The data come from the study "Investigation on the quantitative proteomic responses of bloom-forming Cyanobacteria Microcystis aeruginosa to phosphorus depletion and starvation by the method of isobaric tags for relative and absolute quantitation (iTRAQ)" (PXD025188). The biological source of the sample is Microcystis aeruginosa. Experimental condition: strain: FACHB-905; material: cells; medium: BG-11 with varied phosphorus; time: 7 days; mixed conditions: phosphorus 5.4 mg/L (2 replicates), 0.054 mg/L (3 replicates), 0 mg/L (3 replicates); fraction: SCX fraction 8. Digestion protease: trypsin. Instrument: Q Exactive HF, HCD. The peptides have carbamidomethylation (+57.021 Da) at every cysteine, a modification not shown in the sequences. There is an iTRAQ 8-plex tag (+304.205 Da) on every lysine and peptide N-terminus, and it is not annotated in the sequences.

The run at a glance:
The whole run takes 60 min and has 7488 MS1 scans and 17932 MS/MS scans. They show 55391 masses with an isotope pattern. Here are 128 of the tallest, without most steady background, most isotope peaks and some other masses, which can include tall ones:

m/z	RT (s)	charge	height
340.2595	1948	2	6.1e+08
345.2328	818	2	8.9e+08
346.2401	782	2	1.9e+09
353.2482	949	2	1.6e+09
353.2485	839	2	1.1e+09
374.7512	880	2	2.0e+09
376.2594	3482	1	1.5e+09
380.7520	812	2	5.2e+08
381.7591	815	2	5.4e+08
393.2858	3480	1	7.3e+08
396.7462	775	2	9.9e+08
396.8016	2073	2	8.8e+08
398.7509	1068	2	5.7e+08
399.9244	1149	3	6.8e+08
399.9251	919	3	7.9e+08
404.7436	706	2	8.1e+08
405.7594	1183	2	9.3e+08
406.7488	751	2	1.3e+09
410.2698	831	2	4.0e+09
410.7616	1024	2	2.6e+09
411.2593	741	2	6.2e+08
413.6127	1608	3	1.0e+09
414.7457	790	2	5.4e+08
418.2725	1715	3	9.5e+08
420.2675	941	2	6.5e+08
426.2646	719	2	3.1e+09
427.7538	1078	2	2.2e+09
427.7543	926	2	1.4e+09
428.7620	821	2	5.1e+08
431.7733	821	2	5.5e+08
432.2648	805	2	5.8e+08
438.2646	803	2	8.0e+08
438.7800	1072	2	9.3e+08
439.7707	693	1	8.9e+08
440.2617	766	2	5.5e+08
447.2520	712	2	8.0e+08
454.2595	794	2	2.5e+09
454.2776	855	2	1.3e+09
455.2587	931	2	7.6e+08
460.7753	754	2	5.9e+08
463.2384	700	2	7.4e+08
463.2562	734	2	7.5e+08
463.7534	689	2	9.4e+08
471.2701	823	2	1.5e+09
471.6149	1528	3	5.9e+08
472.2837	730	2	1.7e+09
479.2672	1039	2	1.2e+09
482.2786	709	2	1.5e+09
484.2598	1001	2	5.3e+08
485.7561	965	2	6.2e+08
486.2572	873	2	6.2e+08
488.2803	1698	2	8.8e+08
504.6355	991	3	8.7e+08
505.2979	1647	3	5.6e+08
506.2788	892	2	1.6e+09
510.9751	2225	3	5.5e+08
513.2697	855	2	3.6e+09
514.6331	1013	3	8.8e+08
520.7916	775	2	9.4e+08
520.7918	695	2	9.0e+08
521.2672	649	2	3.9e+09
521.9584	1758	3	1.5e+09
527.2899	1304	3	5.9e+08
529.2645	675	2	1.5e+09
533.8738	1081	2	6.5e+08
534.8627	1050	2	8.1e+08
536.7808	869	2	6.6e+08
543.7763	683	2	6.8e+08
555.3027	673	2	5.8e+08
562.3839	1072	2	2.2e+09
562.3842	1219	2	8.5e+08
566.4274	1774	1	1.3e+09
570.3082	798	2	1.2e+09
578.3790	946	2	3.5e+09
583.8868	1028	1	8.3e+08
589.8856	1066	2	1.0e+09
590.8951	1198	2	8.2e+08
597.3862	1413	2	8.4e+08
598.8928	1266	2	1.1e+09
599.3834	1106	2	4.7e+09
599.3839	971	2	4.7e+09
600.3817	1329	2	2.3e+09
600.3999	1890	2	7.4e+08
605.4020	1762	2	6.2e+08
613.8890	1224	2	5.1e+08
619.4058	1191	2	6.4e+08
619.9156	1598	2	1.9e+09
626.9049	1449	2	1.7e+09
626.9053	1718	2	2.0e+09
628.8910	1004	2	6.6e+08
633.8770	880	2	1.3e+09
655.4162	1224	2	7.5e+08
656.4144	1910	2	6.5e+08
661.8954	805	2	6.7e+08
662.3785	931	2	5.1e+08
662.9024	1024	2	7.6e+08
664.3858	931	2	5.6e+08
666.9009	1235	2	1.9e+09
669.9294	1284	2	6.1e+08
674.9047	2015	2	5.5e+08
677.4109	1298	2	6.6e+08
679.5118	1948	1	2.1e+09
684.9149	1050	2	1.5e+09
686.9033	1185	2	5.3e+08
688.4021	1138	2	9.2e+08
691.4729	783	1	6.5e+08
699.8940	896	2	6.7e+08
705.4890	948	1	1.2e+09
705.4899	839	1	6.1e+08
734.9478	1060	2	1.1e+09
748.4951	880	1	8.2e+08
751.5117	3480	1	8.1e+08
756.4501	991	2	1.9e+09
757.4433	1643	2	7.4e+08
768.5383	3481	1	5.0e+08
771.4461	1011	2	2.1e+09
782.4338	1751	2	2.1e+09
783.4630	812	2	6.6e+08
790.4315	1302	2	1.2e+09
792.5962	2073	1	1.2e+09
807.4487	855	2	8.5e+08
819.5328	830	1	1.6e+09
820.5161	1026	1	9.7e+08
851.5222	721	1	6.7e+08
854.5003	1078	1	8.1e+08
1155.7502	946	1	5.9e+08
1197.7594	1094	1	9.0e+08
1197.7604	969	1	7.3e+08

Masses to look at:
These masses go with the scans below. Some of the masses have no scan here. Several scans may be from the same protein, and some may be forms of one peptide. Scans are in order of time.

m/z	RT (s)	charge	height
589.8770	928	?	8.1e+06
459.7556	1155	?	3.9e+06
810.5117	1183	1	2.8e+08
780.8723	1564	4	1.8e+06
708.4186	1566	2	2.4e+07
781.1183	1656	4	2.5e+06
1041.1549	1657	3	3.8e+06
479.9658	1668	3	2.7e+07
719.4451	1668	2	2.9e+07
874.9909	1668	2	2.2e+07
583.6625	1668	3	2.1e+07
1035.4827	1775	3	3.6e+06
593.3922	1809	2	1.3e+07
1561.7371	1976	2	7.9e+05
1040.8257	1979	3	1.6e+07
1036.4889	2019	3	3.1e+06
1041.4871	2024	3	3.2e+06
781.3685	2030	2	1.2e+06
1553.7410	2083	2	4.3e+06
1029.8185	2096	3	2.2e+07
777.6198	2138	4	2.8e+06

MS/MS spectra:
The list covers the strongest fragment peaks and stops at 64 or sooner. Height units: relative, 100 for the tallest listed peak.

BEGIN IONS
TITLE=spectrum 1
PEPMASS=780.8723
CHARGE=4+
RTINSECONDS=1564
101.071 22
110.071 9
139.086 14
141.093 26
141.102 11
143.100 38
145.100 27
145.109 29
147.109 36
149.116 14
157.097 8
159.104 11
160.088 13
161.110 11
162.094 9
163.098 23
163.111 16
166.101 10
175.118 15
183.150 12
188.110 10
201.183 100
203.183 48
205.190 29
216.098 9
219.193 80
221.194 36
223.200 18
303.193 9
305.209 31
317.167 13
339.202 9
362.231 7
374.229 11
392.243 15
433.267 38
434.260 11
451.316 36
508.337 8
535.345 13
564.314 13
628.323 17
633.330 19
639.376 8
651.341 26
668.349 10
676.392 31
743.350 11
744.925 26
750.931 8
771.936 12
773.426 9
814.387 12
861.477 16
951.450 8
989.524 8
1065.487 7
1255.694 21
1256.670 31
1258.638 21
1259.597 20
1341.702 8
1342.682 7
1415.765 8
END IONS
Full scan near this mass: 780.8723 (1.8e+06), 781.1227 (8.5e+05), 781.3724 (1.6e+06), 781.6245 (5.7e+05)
Suggested sequence: QMSPLQQSQVM(+15.99)CDLANHADTPICR
How sure: 0.60
Next best: something else, probability 0.40
What each peak is: 175.118 (y1), 433.267 (b1), 564.314 (b2), 651.341 (b3), 861.477 (b5), 989.524 (b6), 628.323 (y5-H2O), 743.350 (y6-H2O), 814.387 (y7-H2O), 951.450 (y8-H2O), 1065.487 (y9-H2O), 633.330 (b3-H2O), 101.071 (imm(Q)), 110.071 (imm(H)), 305.209 (intact tag)

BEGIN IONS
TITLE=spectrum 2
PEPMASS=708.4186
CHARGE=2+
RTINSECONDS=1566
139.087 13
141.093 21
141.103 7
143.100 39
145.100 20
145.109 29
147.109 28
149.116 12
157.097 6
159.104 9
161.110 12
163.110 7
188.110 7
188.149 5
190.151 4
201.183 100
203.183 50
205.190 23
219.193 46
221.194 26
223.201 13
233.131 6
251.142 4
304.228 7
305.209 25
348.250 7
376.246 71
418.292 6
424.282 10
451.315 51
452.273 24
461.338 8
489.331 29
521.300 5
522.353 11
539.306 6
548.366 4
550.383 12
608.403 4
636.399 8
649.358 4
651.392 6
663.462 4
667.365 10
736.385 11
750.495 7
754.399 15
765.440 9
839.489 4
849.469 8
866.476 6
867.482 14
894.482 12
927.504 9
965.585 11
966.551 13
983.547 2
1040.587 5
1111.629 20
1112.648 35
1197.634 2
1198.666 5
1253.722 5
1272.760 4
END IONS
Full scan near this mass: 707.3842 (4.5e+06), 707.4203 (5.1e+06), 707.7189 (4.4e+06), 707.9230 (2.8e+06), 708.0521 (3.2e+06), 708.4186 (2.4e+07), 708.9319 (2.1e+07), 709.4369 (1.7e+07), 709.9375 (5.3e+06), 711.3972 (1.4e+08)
Suggested sequence: AIFEEAK
How sure: 0.98
What each peak is: 451.315 (y1), 522.353 (y2), 651.392 (y3), 927.504 (y5), 1040.587 (y6), 376.246 (b1), 489.331 (b2), 636.399 (b3), 765.440 (b4), 894.482 (b5), 348.250 (a1), 461.338 (a2), 608.403 (a3), 305.209 (intact tag)

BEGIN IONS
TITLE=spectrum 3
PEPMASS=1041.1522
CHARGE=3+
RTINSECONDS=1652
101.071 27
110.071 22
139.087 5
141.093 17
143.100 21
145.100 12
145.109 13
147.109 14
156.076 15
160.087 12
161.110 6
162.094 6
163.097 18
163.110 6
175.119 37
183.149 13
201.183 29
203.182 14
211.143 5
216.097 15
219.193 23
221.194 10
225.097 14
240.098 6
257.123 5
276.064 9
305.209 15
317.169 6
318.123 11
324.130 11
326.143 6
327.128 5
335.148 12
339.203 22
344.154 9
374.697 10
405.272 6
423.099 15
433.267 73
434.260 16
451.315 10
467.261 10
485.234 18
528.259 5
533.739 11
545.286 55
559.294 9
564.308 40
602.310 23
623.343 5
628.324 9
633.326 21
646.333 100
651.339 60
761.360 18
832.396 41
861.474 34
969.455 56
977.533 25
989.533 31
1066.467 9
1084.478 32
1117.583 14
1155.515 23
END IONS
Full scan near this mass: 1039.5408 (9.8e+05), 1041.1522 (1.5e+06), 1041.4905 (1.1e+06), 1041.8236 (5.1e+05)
Suggested sequence: QMSPLQQSQVM(+15.99)CDLAN(+0.98)HADTPICR
How sure: 0.99
What each peak is: 175.119 (y1), 335.148 (y2), 545.286 (y4), 646.333 (y5), 761.360 (y6), 832.396 (y7), 969.455 (y8), 485.234 (y8²⁺), 1084.478 (y9), 1155.515 (y10), 433.267 (b1), 564.308 (b2), 651.339 (b3), 861.474 (b5), 989.533 (b6), 1117.583 (b7), 318.123 (y2-NH3), 528.259 (y4-NH3), 628.324 (y5-H2O), 1066.467 (y9-H2O), 533.739 (y9-H2O²⁺), 633.326 (b3-H2O), 405.272 (a1), 623.343 (a3), 183.149 (internal PL-CO), 211.143 (internal PL), 216.097 (internal QS), 257.123 (internal QQ), 276.064 (internal CD), 324.130 (internal AN(+0.98)H), 326.143 (internal QQS-H2O), 339.203 (internal PLQ), 344.154 (internal QQS), 423.099 (internal M(+15.99)CD), 467.261 (internal PLQQ), 101.071 (imm(Q)), 110.071 (imm(H)), 305.209 (intact tag)

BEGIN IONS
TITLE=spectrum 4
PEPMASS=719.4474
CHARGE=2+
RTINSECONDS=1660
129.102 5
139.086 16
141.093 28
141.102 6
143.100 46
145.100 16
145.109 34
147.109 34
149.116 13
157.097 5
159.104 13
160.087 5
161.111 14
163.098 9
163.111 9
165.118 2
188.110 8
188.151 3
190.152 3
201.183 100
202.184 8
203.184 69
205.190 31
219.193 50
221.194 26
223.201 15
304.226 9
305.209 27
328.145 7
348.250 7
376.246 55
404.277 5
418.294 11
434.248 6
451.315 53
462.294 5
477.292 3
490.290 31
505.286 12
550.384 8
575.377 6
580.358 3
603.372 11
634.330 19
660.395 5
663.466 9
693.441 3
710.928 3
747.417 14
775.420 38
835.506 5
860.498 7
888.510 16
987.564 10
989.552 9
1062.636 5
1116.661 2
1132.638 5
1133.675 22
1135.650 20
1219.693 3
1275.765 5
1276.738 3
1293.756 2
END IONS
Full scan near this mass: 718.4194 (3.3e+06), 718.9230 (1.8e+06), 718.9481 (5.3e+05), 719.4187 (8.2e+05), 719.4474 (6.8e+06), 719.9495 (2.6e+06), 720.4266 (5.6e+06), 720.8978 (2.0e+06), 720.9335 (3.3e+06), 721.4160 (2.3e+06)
Suggested sequence: ANLGDLVK
How sure: 0.99
What each peak is: 451.315 (y1), 550.384 (y2), 663.466 (y3), 835.506 (y5), 1062.636 (y7), 376.246 (b1), 490.290 (b2), 603.372 (b3), 660.395 (b4), 775.420 (b5), 888.510 (b6), 987.564 (b7), 348.250 (a1), 462.294 (a2), 575.377 (a3), 710.928 (precursor-NH3²⁺), 305.209 (intact tag)

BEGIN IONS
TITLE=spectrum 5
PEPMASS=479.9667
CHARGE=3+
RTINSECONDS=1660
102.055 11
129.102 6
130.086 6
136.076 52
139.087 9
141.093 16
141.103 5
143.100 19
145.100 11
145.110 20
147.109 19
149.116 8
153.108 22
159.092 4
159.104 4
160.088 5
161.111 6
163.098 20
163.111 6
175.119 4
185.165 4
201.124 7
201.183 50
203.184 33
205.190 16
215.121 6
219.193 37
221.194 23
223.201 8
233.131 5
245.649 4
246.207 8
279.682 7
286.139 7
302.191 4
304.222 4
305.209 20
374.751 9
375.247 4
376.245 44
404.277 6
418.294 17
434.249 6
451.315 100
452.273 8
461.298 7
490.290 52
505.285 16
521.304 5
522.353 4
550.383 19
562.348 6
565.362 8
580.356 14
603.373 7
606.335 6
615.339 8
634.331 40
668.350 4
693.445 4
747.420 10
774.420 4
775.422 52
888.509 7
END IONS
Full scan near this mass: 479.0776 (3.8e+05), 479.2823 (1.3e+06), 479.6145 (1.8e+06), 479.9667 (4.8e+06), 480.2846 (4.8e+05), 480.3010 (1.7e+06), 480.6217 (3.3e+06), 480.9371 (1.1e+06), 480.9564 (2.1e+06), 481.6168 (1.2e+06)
The same neutral mass as scan 4, in a different charge state and at about the same time. Recurring here: scan 4's b1, b2, b3, b5, b6, y1 and y2.
Suggested sequence: ANLGDLVK
How sure: 0.99
What each peak is: 451.315 (y1), 550.383 (y2), 376.245 (b1), 490.290 (b2), 603.373 (b3), 775.422 (b5), 888.509 (b6), 286.139 (internal LGD), 305.209 (intact tag)

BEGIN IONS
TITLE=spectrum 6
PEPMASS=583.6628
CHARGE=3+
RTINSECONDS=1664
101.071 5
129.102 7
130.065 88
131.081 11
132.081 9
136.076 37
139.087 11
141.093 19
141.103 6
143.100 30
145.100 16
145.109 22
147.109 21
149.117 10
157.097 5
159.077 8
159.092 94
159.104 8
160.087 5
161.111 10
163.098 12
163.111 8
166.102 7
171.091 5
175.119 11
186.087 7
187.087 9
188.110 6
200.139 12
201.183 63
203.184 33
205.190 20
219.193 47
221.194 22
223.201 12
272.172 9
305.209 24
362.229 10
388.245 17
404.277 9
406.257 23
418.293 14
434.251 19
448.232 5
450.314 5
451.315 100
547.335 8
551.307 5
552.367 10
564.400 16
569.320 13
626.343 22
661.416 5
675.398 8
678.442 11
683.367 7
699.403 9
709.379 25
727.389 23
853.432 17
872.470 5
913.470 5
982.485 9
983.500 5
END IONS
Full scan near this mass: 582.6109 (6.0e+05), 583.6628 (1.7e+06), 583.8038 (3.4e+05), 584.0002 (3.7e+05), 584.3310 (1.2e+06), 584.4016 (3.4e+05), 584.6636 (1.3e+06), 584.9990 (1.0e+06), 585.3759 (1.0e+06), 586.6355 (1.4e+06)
Suggested sequence: TYGTWSANIK
How sure: 0.99
What each peak is: 451.315 (y1), 564.400 (y2), 678.442 (y3), 406.257 (b1), 569.320 (b2), 626.343 (b3), 727.389 (b4), 913.470 (b5), 661.416 (y3-NH3), 551.307 (b2-H2O), 709.379 (b4-H2O), 982.485 (b6-H2O), 136.076 (imm(Y)), 159.092 (imm(W)), 305.209 (intact tag)

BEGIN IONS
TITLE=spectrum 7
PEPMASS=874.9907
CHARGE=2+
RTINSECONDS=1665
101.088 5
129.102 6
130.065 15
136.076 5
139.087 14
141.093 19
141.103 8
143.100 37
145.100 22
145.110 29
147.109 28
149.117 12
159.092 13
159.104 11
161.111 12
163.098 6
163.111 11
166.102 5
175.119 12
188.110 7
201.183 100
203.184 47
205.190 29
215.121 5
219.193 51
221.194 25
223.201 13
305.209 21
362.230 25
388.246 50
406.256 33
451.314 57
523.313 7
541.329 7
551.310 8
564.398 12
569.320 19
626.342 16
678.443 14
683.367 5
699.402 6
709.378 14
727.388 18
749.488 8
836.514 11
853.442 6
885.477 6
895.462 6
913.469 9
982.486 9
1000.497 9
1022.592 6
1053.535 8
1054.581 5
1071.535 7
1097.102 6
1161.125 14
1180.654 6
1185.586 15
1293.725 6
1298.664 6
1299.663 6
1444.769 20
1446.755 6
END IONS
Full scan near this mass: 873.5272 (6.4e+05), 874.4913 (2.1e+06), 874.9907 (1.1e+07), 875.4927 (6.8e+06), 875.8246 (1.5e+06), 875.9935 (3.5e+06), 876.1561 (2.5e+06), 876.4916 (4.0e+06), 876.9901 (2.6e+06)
Same neutral mass as scan 6, at another charge and at about the same time. Shared peaks include scan 6's b1, b2, b3, b4, b5, y1, y2 and y3.
Suggested sequence: TYGTWSANIK
How sure: 0.99
What each peak is: 451.314 (y1), 564.398 (y2), 678.443 (y3), 749.488 (y4), 836.514 (y5), 1022.592 (y6), 1180.654 (y8), 406.256 (b1), 569.320 (b2), 626.342 (b3), 727.388 (b4), 913.469 (b5), 1000.497 (b6), 1071.535 (b7), 1185.586 (b8), 1298.664 (b9), 551.310 (b2-H2O), 709.378 (b4-H2O), 895.462 (b5-H2O), 982.486 (b6-H2O), 1053.535 (b7-H2O), 541.329 (a2), 885.477 (a5), 136.076 (imm(Y)), 159.092 (imm(W)), 305.209 (intact tag), 1299.663 (b9 13C)

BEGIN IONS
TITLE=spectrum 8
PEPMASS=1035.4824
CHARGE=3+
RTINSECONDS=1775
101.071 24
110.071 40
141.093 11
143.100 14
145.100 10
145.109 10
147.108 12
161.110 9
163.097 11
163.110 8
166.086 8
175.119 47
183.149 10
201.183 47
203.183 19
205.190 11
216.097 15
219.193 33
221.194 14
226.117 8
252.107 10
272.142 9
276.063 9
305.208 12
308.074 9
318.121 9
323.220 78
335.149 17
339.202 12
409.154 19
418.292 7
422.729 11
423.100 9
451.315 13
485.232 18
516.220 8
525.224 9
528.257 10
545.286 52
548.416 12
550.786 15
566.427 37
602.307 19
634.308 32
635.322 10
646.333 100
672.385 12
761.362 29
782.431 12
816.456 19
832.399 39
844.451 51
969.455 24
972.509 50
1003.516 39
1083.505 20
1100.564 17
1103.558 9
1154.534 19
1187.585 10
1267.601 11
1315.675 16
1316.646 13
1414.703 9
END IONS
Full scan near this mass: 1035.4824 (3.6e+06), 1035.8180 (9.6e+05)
Against scan 3, the neutral mass is about 17.01 Da lighter. Recurring here: scan 3's y1, y2, y4, y5, y6, y7, y8 and y8²⁺.
Suggested sequence: QMSPLQQSQVMCDLANHADTPICR
How sure: 0.90
What each peak is: 175.119 (y1), 335.149 (y2), 545.286 (y4), 646.333 (y5), 761.362 (y6), 832.399 (y7), 969.455 (y8), 485.232 (y8²⁺), 1083.505 (y9), 1154.534 (y10), 634.308 (y11²⁺), 318.121 (y2-NH3), 528.257 (y4-NH3), 844.451 (b5-NH3), 972.509 (b6-NH3), 1100.564 (b7-NH3), 216.097 (internal QS), 252.107 (internal NH), 276.063 (internal CD), 339.202 (internal PLQ), 101.071 (imm(Q)), 110.071 (imm(H))

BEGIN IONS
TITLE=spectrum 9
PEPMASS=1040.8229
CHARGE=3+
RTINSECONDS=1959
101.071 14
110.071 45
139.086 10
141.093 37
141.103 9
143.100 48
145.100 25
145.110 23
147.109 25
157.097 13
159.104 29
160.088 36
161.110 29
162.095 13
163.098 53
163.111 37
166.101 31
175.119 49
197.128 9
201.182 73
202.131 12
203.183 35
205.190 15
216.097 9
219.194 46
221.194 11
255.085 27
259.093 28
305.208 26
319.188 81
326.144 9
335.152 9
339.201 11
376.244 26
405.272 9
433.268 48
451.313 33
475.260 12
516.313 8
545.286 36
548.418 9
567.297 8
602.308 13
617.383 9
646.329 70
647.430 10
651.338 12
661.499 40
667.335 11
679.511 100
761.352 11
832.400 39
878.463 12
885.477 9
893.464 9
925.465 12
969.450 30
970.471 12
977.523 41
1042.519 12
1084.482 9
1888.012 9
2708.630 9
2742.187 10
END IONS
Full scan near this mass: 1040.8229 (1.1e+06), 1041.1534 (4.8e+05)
Compared with scan 3, the neutral mass is about 0.99 Da lighter. Recurring here: that scan's b1, y1, y2, y4, y5, y6, y7 and y8.
Suggested sequence: QM(+15.99)SPLQQSQVMCDLANHADTPICR
How sure: 0.80
Next best: QMSPLQQSQVM(+15.99)CDLANHADTPICR, probability 0.05
The fragments leave the site open.
What each peak is for the first candidate: 175.119 (y1), 335.152 (y2), 545.286 (y4), 646.329 (y5), 761.352 (y6), 832.400 (y7), 969.450 (y8), 433.268 (b1), 667.335 (b3), 405.272 (a1), 339.201 (internal PLQ), 101.071 (imm(Q)), 110.071 (imm(H)), 305.208 (intact tag)

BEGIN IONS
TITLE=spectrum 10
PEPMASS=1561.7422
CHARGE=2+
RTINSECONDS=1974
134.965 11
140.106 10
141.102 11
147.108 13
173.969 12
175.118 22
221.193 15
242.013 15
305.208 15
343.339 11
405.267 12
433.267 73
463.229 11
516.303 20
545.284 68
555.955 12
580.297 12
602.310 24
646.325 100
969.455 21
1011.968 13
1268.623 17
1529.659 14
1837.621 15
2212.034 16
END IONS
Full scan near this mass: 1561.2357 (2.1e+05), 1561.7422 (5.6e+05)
Suggested sequence: QM(+15.99)SPLQQSQVMCDLANHADTPICR isolated at M+2
How sure: 0.65
Next best: QM(+15.99)SPLQQSQVMCDLAN(+0.98)HADTPICR isolated at M+1, probability 0.10; QMSPLQQSQVM(+15.99)CDLANHADTPICR isolated at M+2, probability 0.10; something else, probability 0.15
What each peak is for the first candidate: 175.118 (y1), 545.284 (y4), 646.325 (y5), 969.455 (y8), 433.267 (b1), 580.297 (b2), 516.303 (b2-CH4SO), 405.267 (a1), 305.208 (intact tag)

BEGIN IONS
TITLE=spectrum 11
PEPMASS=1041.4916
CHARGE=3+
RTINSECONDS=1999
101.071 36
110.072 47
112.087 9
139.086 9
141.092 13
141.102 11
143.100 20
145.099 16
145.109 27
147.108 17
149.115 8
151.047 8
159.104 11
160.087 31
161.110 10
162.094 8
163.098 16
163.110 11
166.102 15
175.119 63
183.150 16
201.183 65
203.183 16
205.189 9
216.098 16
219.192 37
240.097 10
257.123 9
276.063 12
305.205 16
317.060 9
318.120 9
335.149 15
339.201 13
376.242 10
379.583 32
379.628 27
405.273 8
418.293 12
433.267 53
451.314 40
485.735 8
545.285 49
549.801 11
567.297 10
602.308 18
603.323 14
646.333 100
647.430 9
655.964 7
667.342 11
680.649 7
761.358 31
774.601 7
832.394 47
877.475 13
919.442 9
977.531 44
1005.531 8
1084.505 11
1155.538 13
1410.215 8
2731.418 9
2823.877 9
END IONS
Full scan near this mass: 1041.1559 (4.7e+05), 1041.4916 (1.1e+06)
Suggested sequence: QM(+15.99)SPLQQSQVMCDLANHADTPICR isolated at M+2
How sure: 0.55
Next best: QM(+15.99)SPLQQSQVMCDLAN(+0.98)HADTPICR isolated at M+1, probability 0.35
Either deamidation, or the instrument picked a heavier isotope.
What each peak is for the first candidate: 175.119 (y1), 335.149 (y2), 545.285 (y4), 646.333 (y5), 761.358 (y6), 832.394 (y7), 433.267 (b1), 667.342 (b3), 877.475 (b5), 1005.531 (b6), 318.120 (y2-NH3), 405.273 (a1), 977.531 (a6), 339.201 (internal PLQ), 101.071 (imm(Q)), 110.072 (imm(H)), 112.087 (imm(R-NH3))

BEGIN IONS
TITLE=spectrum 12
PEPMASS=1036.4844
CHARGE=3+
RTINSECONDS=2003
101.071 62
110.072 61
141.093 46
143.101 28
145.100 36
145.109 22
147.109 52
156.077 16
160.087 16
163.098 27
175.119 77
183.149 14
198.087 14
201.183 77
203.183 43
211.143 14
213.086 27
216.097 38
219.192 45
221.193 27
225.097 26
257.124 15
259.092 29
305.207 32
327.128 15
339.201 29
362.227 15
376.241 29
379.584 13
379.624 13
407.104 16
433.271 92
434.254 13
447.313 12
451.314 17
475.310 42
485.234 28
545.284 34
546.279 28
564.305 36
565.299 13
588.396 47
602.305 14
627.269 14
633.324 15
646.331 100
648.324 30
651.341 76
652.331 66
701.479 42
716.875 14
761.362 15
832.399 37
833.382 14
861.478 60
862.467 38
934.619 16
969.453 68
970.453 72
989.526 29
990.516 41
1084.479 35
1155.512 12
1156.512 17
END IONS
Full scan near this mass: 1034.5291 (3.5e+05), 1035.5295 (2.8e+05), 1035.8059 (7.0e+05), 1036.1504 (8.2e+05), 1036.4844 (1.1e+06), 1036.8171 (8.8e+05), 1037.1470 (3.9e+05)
Suggested sequence: QMSPLQQSQVMCDLAN(+0.98)HADTPICR isolated at M+2
How sure: 0.90
What each peak is: 175.119 (y1), 545.284 (y4), 646.331 (y5), 761.362 (y6), 832.399 (y7), 969.453 (y8), 485.234 (y8²⁺), 1084.479 (y9), 1155.512 (y10), 433.271 (b1), 564.305 (b2), 651.341 (b3), 861.478 (b5), 989.526 (b6), 633.324 (b3-H2O), 339.201 (internal PLQ), 407.104 (internal MCD), 101.071 (imm(Q)), 110.072 (imm(H)), 970.453 (y8 13C), 1156.512 (y10 13C)

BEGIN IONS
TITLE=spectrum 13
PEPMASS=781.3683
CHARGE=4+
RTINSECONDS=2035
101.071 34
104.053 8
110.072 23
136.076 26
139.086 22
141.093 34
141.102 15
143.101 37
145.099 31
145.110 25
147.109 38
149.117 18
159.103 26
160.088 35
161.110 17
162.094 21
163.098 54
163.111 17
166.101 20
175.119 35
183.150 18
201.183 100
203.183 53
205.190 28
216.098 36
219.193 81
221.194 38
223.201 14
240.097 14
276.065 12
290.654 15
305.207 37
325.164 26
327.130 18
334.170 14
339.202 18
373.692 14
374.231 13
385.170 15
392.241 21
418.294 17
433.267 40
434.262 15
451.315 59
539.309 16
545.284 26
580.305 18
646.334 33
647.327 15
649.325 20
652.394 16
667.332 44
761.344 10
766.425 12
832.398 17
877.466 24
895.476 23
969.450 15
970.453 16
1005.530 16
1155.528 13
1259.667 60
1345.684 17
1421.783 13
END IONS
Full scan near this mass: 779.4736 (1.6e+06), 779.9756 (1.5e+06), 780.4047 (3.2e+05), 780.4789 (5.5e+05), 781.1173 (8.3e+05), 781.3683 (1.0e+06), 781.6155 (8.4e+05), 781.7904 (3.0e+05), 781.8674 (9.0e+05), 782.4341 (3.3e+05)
Suggested sequence: QM(+15.99)SPLQQSQVMCDLAN(+0.98)HADTPICR isolated at M+1
How sure: 0.55
Next best: QM(+15.99)SPLQQSQVMCDLANHADTPICR isolated at M+2, probability 0.25; something else, probability 0.20
Either deamidation, or the instrument picked a heavier isotope.
What each peak is for the first candidate: 175.119 (y1), 545.284 (y4), 646.334 (y5), 832.398 (y7), 969.450 (y8), 1155.528 (y10), 433.267 (b1), 580.305 (b2), 667.332 (b3), 877.466 (b5), 1005.530 (b6), 649.325 (b3-H2O), 101.071 (imm(Q)), 104.053 (imm(M)), 110.072 (imm(H)), 970.453 (y8 13C)

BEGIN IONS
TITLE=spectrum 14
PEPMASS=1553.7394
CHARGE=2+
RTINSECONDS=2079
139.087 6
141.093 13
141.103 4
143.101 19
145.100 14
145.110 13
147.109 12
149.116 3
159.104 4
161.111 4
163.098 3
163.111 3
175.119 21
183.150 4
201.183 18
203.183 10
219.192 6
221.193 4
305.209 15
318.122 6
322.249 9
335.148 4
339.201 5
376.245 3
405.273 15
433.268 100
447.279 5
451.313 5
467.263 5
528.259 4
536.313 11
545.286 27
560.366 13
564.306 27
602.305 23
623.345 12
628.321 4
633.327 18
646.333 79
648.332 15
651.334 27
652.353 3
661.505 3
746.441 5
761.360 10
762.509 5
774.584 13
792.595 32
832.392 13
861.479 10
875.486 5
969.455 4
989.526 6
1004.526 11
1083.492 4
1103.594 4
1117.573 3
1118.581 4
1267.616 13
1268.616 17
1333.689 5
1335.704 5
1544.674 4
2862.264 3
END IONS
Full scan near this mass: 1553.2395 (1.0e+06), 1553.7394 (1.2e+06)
Suggested sequence: QMSPLQQ(+0.98)SQVMCDLANHADTPICR isolated at M+1
How sure: 0.55
Next best: QMSPLQQSQVMCDLANHADTPICR isolated at M+2, probability 0.30; something else, probability 0.15
Either deamidation, or the instrument picked a heavier isotope.
What each peak is for the first candidate: 175.119 (y1), 335.148 (y2), 545.286 (y4), 646.333 (y5), 761.360 (y6), 832.392 (y7), 969.455 (y8), 1083.492 (y9), 1267.616 (y11), 433.268 (b1), 564.306 (b2), 651.334 (b3), 861.479 (b5), 989.526 (b6), 1118.581 (b7), 318.122 (y2-NH3), 528.259 (y4-NH3), 628.321 (y5-H2O), 633.327 (b3-H2O), 405.273 (a1), 536.313 (a2), 623.345 (a3), 339.201 (internal PLQ), 305.209 (intact tag), 1268.616 (y11 13C)

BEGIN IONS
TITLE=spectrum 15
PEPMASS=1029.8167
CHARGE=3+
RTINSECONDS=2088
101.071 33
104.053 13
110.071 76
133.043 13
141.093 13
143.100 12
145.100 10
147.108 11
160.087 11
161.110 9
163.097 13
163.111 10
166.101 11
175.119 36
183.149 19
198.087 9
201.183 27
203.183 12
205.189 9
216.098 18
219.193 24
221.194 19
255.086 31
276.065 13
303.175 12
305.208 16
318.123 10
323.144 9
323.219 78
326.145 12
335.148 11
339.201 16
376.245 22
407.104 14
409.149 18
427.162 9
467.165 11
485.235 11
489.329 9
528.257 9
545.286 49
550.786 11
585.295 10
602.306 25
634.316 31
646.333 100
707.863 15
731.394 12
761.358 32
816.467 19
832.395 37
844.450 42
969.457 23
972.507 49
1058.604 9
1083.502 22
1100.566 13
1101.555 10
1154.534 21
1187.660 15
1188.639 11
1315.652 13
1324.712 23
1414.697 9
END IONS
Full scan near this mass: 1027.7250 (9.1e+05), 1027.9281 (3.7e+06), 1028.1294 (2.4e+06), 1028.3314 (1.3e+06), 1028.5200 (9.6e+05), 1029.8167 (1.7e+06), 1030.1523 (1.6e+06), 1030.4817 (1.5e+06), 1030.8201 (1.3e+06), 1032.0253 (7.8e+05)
Relative to scan 8, the neutral mass is about 17.00 Da lighter. Shared peaks include that scan's y4, y5, y6, y7, y8, y8²⁺, y9 and y10.
Suggested sequence: Q(-17.03)MSPLQQSQVMCDLANHADTPICR
How sure: 0.70
Next best: something else, probability 0.30
What each peak is: 175.119 (y1), 335.148 (y2), 545.286 (y4), 646.333 (y5), 761.358 (y6), 832.395 (y7), 969.457 (y8), 485.235 (y8²⁺), 1083.502 (y9), 1154.534 (y10), 634.316 (b3), 844.450 (b5), 972.507 (b6), 1100.566 (b7), 1315.652 (b9), 318.123 (y2-NH3), 528.257 (y4-NH3), 198.087 (internal QS-H2O), 216.098 (internal QS), 276.065 (internal CD), 323.144 (internal ANH), 339.201 (internal PLQ), 407.104 (internal MCD), 101.071 (imm(Q)), 104.053 (imm(M)), 110.071 (imm(H)), 133.043 (imm(C(cam)))

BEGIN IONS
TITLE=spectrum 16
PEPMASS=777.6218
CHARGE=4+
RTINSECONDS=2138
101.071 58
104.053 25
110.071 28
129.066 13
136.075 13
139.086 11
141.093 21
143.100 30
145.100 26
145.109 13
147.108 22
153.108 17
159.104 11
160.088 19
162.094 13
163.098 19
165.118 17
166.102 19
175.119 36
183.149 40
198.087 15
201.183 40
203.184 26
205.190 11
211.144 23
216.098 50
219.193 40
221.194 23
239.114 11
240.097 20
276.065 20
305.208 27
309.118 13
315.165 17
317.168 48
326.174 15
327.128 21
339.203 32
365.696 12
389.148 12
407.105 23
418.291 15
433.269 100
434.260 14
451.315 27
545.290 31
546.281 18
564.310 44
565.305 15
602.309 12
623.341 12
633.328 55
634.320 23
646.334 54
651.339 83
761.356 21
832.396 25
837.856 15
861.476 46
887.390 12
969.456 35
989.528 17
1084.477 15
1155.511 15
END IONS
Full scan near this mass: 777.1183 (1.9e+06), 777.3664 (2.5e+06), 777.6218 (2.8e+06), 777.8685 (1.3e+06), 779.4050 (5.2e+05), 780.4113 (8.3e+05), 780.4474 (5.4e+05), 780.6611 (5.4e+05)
Suggested sequence: QMSPLQQSQVMCDLAN(+0.98)HADTPICR isolated at M+2
How sure: 0.90
What each peak is: 175.119 (y1), 545.290 (y4), 646.334 (y5), 761.356 (y6), 832.396 (y7), 969.456 (y8), 1084.477 (y9), 1155.511 (y10), 837.856 (y14²⁺), 887.390 (y15²⁺), 433.269 (b1), 564.310 (b2), 651.339 (b3), 861.476 (b5), 989.528 (b6), 633.328 (b3-H2O), 634.320 (b3-NH3), 623.341 (a3), 183.149 (internal PL-CO), 198.087 (internal QS-H2O), 211.144 (internal PL), 216.098 (internal QS), 276.065 (internal CD), 315.165 (internal SQV), 339.203 (internal PLQ), 389.148 (internal CDL), 407.105 (internal MCD), 101.071 (imm(Q)), 104.053 (imm(M)), 110.071 (imm(H))

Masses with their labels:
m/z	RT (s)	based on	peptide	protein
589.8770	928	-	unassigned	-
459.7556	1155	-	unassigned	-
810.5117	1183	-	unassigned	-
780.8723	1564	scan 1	QMSPLQQSQVM(+15.99)CDLANHADTPICR (uncertain)	Water-soluble carotenoid protein (B0JWN3), if the peptide is right
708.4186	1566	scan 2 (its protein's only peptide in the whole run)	AIFEEAK	rfbD (rests on one peptide)
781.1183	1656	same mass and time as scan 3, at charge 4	QMSPLQQSQVM(+15.99)CDLAN(+0.98)HADTPICR	Water-soluble carotenoid protein (B0JWN3)
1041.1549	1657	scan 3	QMSPLQQSQVM(+15.99)CDLAN(+0.98)HADTPICR	Water-soluble carotenoid protein (B0JWN3)
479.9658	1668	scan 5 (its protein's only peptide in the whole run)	ANLGDLVK	Phasin family protein (B0JQS8) (rests on one peptide)
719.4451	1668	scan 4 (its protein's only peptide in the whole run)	ANLGDLVK	Phasin family protein (B0JQS8) (rests on one peptide)
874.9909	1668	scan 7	TYGTWSANIK	Water-soluble carotenoid protein (B0JWN3)
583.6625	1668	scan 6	TYGTWSANIK	Water-soluble carotenoid protein (B0JWN3)
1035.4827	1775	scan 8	QMSPLQQSQVMCDLANHADTPICR	Water-soluble carotenoid protein (B0JWN3)
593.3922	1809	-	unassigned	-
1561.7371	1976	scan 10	QM(+15.99)SPLQQSQVMCDLANHADTPICR isolated at M+2 (modification uncertain)	Water-soluble carotenoid protein (B0JWN3)
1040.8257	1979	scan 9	QM(+15.99)SPLQQSQVMCDLANHADTPICR (site uncertain)	Water-soluble carotenoid protein (B0JWN3)
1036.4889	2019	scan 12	QMSPLQQSQVMCDLAN(+0.98)HADTPICR isolated at M+2	Water-soluble carotenoid protein (B0JWN3)
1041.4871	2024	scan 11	QM(+15.99)SPLQQSQVMCDLANHADTPICR isolated at M+2 (uncertain)	Water-soluble carotenoid protein (B0JWN3)
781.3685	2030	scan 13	QM(+15.99)SPLQQSQVMCDLAN(+0.98)HADTPICR isolated at M+1 (uncertain)	Water-soluble carotenoid protein (B0JWN3)
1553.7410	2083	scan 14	QMSPLQQ(+0.98)SQVMCDLANHADTPICR isolated at M+1 (uncertain)	Water-soluble carotenoid protein (B0JWN3)
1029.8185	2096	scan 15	Q(-17.03)MSPLQQSQVMCDLANHADTPICR (uncertain)	Water-soluble carotenoid protein (B0JWN3), if the peptide is right
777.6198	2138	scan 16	QMSPLQQSQVMCDLAN(+0.98)HADTPICR isolated at M+2	Water-soluble carotenoid protein (B0JWN3)

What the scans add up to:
- Scans 3, 6, 7, 8, 9, 10, 11, 12, 13, 14 and 16: 2 peptides of Water-soluble carotenoid protein (MAE_18910, B0JWN3). These scans cover residues 73-106 of its 320 residues. Scans 1 and 15 may belong here too.